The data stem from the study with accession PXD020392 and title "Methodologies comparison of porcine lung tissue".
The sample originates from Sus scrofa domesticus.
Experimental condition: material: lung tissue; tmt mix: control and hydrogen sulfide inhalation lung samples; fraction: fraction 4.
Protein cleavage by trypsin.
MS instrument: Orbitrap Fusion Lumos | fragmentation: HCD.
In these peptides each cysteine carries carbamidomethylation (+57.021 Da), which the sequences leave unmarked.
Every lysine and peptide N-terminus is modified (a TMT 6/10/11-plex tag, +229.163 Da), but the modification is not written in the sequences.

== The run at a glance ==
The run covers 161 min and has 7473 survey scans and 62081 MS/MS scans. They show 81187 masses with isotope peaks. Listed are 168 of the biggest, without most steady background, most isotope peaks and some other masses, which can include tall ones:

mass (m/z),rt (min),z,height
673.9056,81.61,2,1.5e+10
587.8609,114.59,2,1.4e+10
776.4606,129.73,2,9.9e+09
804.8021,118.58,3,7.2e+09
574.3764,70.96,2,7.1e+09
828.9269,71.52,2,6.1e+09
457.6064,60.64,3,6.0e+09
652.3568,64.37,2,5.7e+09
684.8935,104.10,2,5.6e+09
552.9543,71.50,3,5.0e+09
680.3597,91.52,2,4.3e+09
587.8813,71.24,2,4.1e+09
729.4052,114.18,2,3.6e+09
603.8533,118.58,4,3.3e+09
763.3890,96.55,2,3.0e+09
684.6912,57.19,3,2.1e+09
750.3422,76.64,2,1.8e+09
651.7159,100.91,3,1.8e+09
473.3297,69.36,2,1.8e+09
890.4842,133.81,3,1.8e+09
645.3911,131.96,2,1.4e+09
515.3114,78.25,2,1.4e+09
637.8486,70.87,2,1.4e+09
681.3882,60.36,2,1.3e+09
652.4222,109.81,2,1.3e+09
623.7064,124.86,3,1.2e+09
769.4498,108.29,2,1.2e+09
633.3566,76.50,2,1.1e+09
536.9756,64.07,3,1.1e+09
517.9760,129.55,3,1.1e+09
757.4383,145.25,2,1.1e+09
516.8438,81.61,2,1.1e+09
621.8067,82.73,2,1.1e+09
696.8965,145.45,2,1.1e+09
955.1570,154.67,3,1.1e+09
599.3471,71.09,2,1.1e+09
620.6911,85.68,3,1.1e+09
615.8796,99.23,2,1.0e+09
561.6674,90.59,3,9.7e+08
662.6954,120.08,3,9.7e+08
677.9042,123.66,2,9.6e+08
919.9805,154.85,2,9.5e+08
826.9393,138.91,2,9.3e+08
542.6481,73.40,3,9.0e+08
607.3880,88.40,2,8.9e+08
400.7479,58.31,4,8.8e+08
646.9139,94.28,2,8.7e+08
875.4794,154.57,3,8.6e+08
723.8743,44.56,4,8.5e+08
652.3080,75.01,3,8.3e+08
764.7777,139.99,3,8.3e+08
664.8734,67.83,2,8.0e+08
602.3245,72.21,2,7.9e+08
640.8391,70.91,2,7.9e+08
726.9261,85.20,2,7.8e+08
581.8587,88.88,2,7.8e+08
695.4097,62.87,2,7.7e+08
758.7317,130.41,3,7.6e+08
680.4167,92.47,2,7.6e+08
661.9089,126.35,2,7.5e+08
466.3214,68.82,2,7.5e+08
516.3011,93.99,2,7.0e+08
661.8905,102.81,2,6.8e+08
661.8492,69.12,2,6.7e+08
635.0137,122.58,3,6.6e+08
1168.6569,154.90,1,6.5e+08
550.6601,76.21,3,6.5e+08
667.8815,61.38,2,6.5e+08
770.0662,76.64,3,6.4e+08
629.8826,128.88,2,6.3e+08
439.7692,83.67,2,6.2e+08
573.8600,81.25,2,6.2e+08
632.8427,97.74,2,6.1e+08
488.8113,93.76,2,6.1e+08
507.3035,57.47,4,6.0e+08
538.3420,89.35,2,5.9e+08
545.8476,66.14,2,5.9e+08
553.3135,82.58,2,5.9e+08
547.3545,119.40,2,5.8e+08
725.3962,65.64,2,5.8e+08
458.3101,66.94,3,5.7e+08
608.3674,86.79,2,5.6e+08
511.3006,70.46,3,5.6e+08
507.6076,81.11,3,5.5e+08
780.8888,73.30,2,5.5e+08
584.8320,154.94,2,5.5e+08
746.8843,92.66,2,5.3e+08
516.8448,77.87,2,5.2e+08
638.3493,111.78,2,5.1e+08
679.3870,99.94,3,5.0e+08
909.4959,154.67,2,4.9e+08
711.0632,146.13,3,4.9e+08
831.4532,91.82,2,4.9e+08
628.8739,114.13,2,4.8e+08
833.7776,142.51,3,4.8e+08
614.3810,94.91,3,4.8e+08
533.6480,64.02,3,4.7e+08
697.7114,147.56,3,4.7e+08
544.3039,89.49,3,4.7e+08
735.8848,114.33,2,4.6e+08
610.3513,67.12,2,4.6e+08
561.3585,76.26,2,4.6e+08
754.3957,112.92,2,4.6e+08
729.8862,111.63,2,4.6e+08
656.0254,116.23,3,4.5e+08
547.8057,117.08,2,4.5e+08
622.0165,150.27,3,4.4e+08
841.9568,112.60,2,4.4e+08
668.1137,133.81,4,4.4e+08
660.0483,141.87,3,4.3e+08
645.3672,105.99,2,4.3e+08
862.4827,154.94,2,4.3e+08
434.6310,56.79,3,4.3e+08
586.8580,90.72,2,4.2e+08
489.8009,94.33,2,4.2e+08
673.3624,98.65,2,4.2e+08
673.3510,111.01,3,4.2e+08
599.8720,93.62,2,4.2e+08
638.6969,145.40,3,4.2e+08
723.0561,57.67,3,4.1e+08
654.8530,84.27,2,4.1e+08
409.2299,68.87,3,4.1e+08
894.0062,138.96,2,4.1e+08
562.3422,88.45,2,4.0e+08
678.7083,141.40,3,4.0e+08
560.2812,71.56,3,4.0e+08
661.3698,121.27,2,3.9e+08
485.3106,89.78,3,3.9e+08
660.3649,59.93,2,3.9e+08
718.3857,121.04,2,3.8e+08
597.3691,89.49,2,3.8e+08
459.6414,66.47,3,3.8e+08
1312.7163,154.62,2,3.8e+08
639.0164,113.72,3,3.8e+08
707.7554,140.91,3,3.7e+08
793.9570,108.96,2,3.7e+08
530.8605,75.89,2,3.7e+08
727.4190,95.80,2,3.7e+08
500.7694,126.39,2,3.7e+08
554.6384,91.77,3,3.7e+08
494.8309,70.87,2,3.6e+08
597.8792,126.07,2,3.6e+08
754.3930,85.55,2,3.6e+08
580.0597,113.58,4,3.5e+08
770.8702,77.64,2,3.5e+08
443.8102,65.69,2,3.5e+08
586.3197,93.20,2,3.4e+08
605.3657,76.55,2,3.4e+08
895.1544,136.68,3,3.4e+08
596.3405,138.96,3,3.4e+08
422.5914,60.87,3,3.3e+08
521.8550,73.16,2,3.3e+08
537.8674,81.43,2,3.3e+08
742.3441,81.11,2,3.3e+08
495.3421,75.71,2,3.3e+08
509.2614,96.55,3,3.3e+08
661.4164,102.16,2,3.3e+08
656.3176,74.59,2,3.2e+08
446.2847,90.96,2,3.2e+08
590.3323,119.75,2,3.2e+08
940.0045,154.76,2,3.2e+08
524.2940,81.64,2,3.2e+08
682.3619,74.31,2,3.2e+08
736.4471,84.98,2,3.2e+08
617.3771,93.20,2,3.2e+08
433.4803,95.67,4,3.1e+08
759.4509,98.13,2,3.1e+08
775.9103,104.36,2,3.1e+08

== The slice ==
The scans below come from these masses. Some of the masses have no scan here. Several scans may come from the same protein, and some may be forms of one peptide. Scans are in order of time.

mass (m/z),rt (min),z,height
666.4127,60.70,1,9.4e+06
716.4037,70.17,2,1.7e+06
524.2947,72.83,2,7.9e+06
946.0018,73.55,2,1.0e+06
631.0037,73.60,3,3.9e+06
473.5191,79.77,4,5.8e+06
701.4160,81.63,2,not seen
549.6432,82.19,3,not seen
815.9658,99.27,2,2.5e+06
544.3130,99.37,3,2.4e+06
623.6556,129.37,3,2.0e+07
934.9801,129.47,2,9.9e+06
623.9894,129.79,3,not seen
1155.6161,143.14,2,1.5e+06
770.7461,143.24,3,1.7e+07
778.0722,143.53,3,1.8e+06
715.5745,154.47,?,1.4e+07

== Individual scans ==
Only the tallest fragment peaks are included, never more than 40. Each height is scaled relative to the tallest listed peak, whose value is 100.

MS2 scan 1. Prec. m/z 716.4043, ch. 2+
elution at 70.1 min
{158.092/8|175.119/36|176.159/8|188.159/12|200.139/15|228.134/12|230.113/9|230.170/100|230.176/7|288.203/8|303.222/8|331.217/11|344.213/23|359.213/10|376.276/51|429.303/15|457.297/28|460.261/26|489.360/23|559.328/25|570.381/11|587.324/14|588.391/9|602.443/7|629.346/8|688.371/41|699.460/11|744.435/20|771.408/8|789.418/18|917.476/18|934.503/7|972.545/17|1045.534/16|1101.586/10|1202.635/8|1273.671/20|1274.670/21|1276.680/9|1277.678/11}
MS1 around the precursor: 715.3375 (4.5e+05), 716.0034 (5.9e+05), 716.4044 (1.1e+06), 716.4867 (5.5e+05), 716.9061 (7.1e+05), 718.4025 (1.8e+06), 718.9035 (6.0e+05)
Candidates, best first:
1. TEVETQQVIR [0.99]
Source protein: 5-azacytidine-induced protein 2 (AZI2, A0A8D1BAE2)
Peak labels: 158.09 -> y1-17; 175.12 -> y1; 230.17 -> cleaved tag; 288.20 -> y2; 303.22 -> a1; 331.22 -> b1; 460.26 -> b2; 559.33 -> b3; 688.37 -> b4; 744.44 -> y6; 771.41 -> b5-18; 789.42 -> b5; 917.48 -> b6; 972.55 -> y8; 1045.53 -> b7; 1101.59 -> y9

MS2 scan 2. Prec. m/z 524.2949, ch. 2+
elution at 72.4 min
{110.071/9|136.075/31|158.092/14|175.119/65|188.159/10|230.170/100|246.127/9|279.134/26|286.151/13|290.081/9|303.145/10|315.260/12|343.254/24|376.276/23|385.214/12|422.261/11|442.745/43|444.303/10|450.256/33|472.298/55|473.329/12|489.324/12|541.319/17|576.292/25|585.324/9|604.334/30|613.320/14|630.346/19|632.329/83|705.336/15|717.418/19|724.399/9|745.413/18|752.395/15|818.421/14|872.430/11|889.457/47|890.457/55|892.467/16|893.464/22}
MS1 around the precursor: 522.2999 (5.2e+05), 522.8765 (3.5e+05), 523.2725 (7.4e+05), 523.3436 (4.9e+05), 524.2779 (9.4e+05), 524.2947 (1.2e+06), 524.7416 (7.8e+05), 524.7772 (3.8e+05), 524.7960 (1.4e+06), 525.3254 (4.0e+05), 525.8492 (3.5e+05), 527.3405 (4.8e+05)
Candidates, best first: unassigned

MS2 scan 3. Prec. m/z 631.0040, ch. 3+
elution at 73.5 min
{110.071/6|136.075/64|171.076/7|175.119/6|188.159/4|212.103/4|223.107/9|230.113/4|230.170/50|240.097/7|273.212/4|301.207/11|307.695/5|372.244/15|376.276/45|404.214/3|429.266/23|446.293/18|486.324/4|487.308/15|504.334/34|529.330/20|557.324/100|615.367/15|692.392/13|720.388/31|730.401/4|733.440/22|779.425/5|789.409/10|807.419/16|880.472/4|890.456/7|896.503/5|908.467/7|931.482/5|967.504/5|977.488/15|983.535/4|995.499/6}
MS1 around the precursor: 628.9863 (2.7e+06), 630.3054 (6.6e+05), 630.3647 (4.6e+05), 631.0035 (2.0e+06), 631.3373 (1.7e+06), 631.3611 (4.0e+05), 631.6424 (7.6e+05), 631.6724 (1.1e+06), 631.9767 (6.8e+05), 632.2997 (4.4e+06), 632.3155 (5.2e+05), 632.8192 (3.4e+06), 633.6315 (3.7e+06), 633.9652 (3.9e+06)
Candidates, best first:
1. AAGQYSTSYTQQK [0.99]
Source protein: Dynamin-like GTPase OPA1, mitochondrial (OPA1, A0A8D1N3H0)
Peak labels: 136.08 -> immonium Y; 212.10 -> internal TQ-18; 230.11 -> internal TQ; 230.17 -> cleaved tag; 273.21 -> a1; 301.21 -> b1; 372.24 -> b2; 376.28 -> y1; 429.27 -> b3; 486.32 -> y2-18; 487.31 -> y2-17; 504.33 -> y2; 529.33 -> a4; 557.32 -> b4; 615.37 -> y3-17; 692.39 -> a5; 720.39 -> b5; 733.44 -> y4; 779.43 -> a6; 789.41 -> b6-18; 807.42 -> b6; 880.47 -> a7; 890.46 -> b7-18; 896.50 -> y5; 908.47 -> b7; 967.50 -> a8; 977.49 -> b8-18; 983.54 -> y6; 995.50 -> b8

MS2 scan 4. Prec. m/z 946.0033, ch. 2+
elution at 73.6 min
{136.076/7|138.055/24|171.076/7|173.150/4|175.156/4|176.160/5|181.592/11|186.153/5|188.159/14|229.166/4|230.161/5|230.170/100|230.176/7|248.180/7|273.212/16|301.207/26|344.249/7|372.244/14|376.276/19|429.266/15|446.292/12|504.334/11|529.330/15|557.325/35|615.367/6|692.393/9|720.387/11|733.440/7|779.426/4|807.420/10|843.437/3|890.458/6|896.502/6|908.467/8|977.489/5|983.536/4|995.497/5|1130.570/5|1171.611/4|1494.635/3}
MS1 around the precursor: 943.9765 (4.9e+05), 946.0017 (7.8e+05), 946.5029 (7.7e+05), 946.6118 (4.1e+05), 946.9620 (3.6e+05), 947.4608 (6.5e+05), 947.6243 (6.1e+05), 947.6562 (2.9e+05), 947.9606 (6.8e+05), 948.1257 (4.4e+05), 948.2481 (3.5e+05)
The same neutral mass as scan 3, at another charge and at about the same time. The peaks in common include scan 3's b6, b7, b8, y1, y2, y4, y5 and y6.
Candidates, best first:
1. AAGQYSTSYTQQK [0.99]
Source protein: Dynamin-like GTPase OPA1, mitochondrial (OPA1, A0A8D1N3H0)
Peak labels: 136.08 -> immonium Y; 230.17 -> cleaved tag; 273.21 -> a1; 301.21 -> b1; 344.25 -> a2; 372.24 -> b2; 376.28 -> y1; 429.27 -> b3; 504.33 -> y2; 529.33 -> a4; 557.33 -> b4; 615.37 -> y3-17; 692.39 -> a5; 720.39 -> b5; 733.44 -> y4; 779.43 -> a6; 807.42 -> b6; 890.46 -> b7-18; 896.50 -> y5; 908.47 -> b7; 977.49 -> b8-18; 983.54 -> y6; 995.50 -> b8; 1171.61 -> y8

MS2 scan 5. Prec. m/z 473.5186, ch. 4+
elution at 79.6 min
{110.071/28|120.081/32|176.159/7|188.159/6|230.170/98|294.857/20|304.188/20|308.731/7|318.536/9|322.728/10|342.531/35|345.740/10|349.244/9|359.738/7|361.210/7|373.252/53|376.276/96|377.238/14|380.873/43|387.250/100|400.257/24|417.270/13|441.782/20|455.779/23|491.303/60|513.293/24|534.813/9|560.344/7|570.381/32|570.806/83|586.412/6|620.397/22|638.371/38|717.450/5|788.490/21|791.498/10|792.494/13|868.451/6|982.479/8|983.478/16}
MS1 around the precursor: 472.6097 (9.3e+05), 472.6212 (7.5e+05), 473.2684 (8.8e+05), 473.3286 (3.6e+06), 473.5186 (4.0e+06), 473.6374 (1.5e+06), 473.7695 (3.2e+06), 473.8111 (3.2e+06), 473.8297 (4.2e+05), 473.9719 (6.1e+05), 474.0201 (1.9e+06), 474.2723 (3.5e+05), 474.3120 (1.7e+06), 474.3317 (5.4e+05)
Candidates, best first:
1. GKEHDDIFDK [0.99]
Source protein: Dynamin-like GTPase OPA1, mitochondrial (OPA1, A0A8D1N3H0)
Peak labels: 110.07 -> immonium H; 120.08 -> immonium F; 230.17 -> cleaved tag; 304.19 -> b4^3+; 322.73 -> b2^2+; 342.53 -> b5^3+; 376.28 -> y1; 380.87 -> b6^3+; 387.25 -> b3^2+; 455.78 -> b4^2+; 491.30 -> y2; 513.29 -> b5^2+; 570.81 -> b6^2+; 638.37 -> y3

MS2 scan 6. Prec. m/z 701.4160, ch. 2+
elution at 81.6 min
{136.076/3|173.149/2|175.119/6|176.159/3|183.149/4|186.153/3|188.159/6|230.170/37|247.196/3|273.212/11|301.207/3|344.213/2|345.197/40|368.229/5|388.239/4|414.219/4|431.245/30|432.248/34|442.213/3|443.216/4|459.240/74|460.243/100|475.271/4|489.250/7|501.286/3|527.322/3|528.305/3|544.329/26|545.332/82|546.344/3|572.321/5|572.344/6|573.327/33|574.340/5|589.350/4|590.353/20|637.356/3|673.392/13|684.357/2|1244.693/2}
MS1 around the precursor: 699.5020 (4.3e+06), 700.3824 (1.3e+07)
Candidates, best first:
1. ASSVVVSGTPIR [0.90]
Source protein: Fumarylacetoacetase (A0A480KHP3)
Peak labels: 175.12 -> y1; 230.17 -> cleaved tag; 273.21 -> a1; 301.21 -> b1; 368.23 -> y3-17; 388.24 -> b2; 475.27 -> b3; 546.34 -> a4; 574.34 -> b4

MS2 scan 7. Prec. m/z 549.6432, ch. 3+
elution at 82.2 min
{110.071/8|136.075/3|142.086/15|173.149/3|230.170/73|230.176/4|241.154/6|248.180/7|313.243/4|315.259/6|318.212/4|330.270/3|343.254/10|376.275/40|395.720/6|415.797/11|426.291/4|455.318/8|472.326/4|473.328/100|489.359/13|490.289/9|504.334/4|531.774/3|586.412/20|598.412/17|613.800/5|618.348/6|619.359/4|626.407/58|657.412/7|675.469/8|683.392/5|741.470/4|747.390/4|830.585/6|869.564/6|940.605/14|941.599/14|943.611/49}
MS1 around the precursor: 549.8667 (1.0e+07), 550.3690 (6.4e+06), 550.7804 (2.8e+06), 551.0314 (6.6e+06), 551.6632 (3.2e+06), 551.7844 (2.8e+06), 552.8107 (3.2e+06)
Candidates, best first:
1. IM[Oxidation]QEEGQPLK [0.99]
Source protein: PAT complex subunit CCDC47 (CCDC47, A0A8D0YLX8)
Peak labels: 230.17 -> cleaved tag; 315.26 -> a1; 343.25 -> b1; 376.28 -> y1; 426.29 -> b2-64; 489.36 -> y2; 490.29 -> b2; 586.41 -> y3; 618.35 -> b3; 683.39 -> b4-64; 747.39 -> b4

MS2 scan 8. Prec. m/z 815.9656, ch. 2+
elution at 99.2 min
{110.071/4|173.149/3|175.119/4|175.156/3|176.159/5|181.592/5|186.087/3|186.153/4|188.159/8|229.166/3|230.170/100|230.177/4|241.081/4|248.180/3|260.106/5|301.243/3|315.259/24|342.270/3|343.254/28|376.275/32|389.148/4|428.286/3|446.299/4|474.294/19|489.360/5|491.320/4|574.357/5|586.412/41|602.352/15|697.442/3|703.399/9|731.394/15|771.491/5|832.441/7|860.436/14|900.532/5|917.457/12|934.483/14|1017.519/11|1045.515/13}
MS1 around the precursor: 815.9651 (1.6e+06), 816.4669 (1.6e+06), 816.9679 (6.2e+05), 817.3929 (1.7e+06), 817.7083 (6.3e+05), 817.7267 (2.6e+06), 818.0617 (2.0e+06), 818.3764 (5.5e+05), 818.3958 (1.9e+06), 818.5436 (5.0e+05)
Against scan 7, this peptide measures about 15.99 Da lighter. Recurring here: scan 7's b1, y1, y2 and y3. Moved by the same mass: scan 7's b2 to 474.29, b3 to 602.35, b4 to 731.39.
Candidates, best first:
1. IMQEEGQPLK [0.99]
Source protein: PAT complex subunit CCDC47 (CCDC47, A0A8D0YLX8)
Peak labels: 186.09 -> internal GQ; 230.17 -> cleaved tag; 260.11 -> internal MQ; 315.26 -> a1; 343.25 -> b1; 376.28 -> y1; 389.15 -> internal MQE; 446.30 -> a2; 474.29 -> b2; 489.36 -> y2; 574.36 -> a3; 586.41 -> y3; 602.35 -> b3; 697.44 -> y4-17; 703.40 -> a4; 731.39 -> b4; 771.49 -> y5; 832.44 -> a5; 860.44 -> b5; 900.53 -> y6; 917.46 -> b6; 1017.52 -> a7; 1045.52 -> b7

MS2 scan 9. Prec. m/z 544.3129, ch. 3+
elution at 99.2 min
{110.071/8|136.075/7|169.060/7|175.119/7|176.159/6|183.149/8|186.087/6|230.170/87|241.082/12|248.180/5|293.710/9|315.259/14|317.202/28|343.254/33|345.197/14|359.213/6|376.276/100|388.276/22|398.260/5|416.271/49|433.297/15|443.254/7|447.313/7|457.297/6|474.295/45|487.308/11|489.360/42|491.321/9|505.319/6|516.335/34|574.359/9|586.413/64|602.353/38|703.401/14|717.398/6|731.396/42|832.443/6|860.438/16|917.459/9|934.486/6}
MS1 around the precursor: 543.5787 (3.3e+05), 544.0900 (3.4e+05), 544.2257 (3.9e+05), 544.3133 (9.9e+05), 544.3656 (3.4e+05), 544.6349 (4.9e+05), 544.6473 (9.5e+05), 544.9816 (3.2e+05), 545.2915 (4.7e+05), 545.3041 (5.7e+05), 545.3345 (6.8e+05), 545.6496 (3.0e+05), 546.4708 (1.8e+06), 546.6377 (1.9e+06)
Same neutral mass as scan 8, in a different charge state and at about the same time. The peaks in common include that scan's b2, b3, b4, b5, b6, y1, y2 and y3.
Candidates, best first:
1. IMQEEGQPLK [0.99]
Source protein: PAT complex subunit CCDC47 (CCDC47, A0A8D0YLX8)
Peak labels: 186.09 -> internal GQ; 230.17 -> cleaved tag; 293.71 -> y3^2+; 315.26 -> a1; 343.25 -> b1; 376.28 -> y1; 474.30 -> b2; 489.36 -> y2; 574.36 -> a3; 586.41 -> y3; 602.35 -> b3; 703.40 -> a4; 731.40 -> b4; 832.44 -> a5; 860.44 -> b5; 917.46 -> b6

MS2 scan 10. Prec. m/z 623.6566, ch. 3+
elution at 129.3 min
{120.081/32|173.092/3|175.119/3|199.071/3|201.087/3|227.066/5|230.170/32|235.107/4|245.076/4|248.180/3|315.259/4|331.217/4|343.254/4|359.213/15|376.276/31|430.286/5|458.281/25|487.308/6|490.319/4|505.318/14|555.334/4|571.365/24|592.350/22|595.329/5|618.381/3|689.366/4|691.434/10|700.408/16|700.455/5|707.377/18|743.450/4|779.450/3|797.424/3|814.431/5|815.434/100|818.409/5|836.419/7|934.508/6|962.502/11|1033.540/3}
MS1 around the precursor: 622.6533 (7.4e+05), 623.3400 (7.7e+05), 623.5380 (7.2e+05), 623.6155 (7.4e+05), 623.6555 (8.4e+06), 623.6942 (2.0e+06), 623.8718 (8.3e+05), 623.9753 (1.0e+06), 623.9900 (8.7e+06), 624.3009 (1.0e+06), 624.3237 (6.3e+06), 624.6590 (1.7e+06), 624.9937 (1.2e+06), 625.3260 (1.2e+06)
Candidates, best first:
1. EVLEDFAEDSEK [0.99]
Source protein: Dynamin-like GTPase OPA1, mitochondrial (OPA1, A0A8D1N3H0)
Peak labels: 120.08 -> immonium F; 173.09 -> internal AE-28; 201.09 -> internal AE; 227.07 -> internal ED-18; 230.17 -> cleaved tag; 245.08 -> internal ED; 331.22 -> a1; 359.21 -> b1; 376.28 -> y1; 430.29 -> a2; 458.28 -> b2; 487.31 -> y2-18; 505.32 -> y2; 571.37 -> b3; 592.35 -> y3; 689.37 -> y4-18; 700.41 -> b4; 707.38 -> y4; 797.42 -> b5-18; 815.43 -> b5; 818.41 -> y5-18; 836.42 -> y5; 934.51 -> a6; 962.50 -> b6; 1033.54 -> b7

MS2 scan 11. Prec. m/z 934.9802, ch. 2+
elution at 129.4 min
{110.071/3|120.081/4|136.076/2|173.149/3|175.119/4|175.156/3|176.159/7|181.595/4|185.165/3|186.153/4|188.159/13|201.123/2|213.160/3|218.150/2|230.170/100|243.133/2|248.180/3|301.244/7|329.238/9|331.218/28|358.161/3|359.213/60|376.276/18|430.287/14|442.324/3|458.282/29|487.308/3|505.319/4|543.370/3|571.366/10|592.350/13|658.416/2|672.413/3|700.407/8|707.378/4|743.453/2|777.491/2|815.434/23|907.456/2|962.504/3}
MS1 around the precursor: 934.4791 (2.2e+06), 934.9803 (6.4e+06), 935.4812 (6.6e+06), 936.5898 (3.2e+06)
The same neutral mass as scan 10, at another charge and at about the same time. Recurring here: that scan's b3, b4, b5, b6, y1, y2, y3 and y4.
Candidates, best first:
1. EVLEDFAEDSEK [0.99]
Source protein: Dynamin-like GTPase OPA1, mitochondrial (OPA1, A0A8D1N3H0)
Peak labels: 120.08 -> immonium F; 185.17 -> internal VL-28; 213.16 -> internal VL; 230.17 -> cleaved tag; 243.13 -> internal LE; 331.22 -> a1; 358.16 -> internal LED; 359.21 -> b1; 376.28 -> y1; 430.29 -> a2; 458.28 -> b2; 487.31 -> y2-18; 505.32 -> y2; 543.37 -> a3; 571.37 -> b3; 592.35 -> y3; 672.41 -> a4; 700.41 -> b4; 707.38 -> y4; 815.43 -> b5; 907.46 -> y6; 962.50 -> b6

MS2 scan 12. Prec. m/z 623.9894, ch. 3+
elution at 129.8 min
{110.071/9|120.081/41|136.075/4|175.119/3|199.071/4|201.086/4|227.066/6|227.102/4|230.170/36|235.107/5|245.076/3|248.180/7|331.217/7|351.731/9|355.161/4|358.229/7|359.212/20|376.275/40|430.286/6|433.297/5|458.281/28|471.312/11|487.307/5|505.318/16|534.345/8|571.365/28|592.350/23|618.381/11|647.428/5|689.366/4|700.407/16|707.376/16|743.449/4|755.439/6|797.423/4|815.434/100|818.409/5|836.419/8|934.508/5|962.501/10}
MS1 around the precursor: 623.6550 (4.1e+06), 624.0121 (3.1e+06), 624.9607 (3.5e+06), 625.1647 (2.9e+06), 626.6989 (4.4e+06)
Candidates, best first:
1. EVLEDFAEDSEK with an M+1 precursor [0.99]
Source protein: Dynamin-like GTPase OPA1, mitochondrial (OPA1, A0A8D1N3H0)
Peak labels: 120.08 -> immonium F; 201.09 -> internal AE; 227.07 -> internal ED-18; 230.17 -> cleaved tag; 245.08 -> internal ED; 331.22 -> a1; 359.21 -> b1; 376.28 -> y1; 430.29 -> a2; 458.28 -> b2; 487.31 -> y2-18; 505.32 -> y2; 571.37 -> b3; 592.35 -> y3; 689.37 -> y4-18; 700.41 -> b4; 707.38 -> y4; 797.42 -> b5-18; 815.43 -> b5; 818.41 -> y5-18; 836.42 -> y5; 934.51 -> a6; 962.50 -> b6

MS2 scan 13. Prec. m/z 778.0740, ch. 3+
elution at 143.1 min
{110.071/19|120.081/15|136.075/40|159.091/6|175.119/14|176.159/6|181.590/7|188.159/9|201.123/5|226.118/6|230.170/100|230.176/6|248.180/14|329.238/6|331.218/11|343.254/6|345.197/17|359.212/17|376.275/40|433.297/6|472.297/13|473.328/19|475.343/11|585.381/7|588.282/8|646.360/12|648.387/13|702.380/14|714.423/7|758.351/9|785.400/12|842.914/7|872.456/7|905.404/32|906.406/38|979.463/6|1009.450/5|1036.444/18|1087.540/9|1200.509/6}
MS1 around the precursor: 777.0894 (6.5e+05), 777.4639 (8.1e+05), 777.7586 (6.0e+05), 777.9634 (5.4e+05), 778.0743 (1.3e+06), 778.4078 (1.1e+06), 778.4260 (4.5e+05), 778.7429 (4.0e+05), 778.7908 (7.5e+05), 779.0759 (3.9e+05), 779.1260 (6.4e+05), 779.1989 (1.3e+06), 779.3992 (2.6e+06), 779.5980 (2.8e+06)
Candidates, best first:
1. ELLESNFTLVGDDGTNK with a sodium ion in place of a proton (+21.982 Da); the site is not settled [0.40]
2. anything else [0.60]
Source protein: PAT complex subunit CCDC47 (CCDC47, A0A8D0YLX8), if the peptide is right
Peak labels: 120.08 -> immonium F; 230.17 -> cleaved tag; 331.22 -> a1; 359.21 -> b1; 376.28 -> y1; 472.30 -> b2; 585.38 -> b3; 648.39 -> y4; 714.42 -> b4

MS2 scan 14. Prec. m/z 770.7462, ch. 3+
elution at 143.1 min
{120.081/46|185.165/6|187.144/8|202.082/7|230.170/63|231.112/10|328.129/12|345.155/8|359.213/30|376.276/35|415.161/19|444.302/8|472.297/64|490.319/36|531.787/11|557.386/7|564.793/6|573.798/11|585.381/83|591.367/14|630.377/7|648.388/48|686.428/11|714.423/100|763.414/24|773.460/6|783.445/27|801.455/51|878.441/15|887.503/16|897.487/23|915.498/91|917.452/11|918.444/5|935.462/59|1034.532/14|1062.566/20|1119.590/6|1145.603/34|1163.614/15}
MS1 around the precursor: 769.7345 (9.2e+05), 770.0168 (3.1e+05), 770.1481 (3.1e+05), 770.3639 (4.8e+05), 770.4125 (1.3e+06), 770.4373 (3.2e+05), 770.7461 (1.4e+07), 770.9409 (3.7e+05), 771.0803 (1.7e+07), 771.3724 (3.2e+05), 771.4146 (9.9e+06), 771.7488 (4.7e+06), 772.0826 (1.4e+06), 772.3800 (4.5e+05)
Candidates, best first:
1. ELLESNFTLVGDDGTNK [0.99]
Source protein: PAT complex subunit CCDC47 (CCDC47, A0A8D0YLX8)
Peak labels: 120.08 -> immonium F; 202.08 -> internal SN; 230.17 -> cleaved tag; 359.21 -> b1; 376.28 -> y1; 444.30 -> a2; 472.30 -> b2; 490.32 -> y2; 557.39 -> a3; 585.38 -> b3; 591.37 -> y3; 630.38 -> y4-18; 648.39 -> y4; 686.43 -> a4; 714.42 -> b4; 763.41 -> y5; 773.46 -> a5; 783.45 -> b5-18; 801.46 -> b5; 878.44 -> y6; 887.50 -> a6; 897.49 -> b6-18; 915.50 -> b6; 917.45 -> y7-18; 918.44 -> y7-17; 935.46 -> y7; 1034.53 -> y8; 1062.57 -> b7; 1145.60 -> b8-18; 1163.61 -> b8

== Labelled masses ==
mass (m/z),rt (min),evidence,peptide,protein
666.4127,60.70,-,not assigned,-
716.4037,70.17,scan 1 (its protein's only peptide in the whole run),TEVETQQVIR,AZI2 (rests on one peptide)
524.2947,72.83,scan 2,not assigned,-
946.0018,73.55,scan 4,AAGQYSTSYTQQK,OPA1
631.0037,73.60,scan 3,AAGQYSTSYTQQK,OPA1
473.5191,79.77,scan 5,GKEHDDIFDK,OPA1
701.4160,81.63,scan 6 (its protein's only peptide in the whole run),ASSVVVSGTPIR,Fumarylacetoacetase (A0A480KHP3) (rests on one peptide)
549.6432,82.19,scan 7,IM[Oxidation]QEEGQPLK,CCDC47
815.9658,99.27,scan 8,IMQEEGQPLK,CCDC47
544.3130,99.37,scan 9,IMQEEGQPLK,CCDC47
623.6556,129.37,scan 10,EVLEDFAEDSEK,OPA1
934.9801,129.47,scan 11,EVLEDFAEDSEK,OPA1
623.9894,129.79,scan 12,EVLEDFAEDSEK with an M+1 precursor,OPA1
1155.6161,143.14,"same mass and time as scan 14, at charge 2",ELLESNFTLVGDDGTNK,CCDC47
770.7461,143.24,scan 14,ELLESNFTLVGDDGTNK,CCDC47
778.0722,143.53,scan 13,"ELLESNFTLVGDDGTNK, carrying a sodium ion in place of a proton (+21.982 Da) at an undetermined site (only a guess)","CCDC47, if the peptide is right"
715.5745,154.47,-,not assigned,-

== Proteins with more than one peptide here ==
- Scans 3, 4, 5, 10, 11 and 12: 3 peptides of Dynamin-like GTPase OPA1, mitochondrial (OPA1, A0A8D1N3H0). These scans cover residues 254-266, 750-759 and 972-983 of its 1020 residues.
- Scans 7, 8, 9 and 14: 2 peptides of PAT complex subunit CCDC47 (CCDC47, A0A8D0YLX8). These scans cover residues 173-189 and 342-351 of its 483 residues. Scan 13 may belong here too.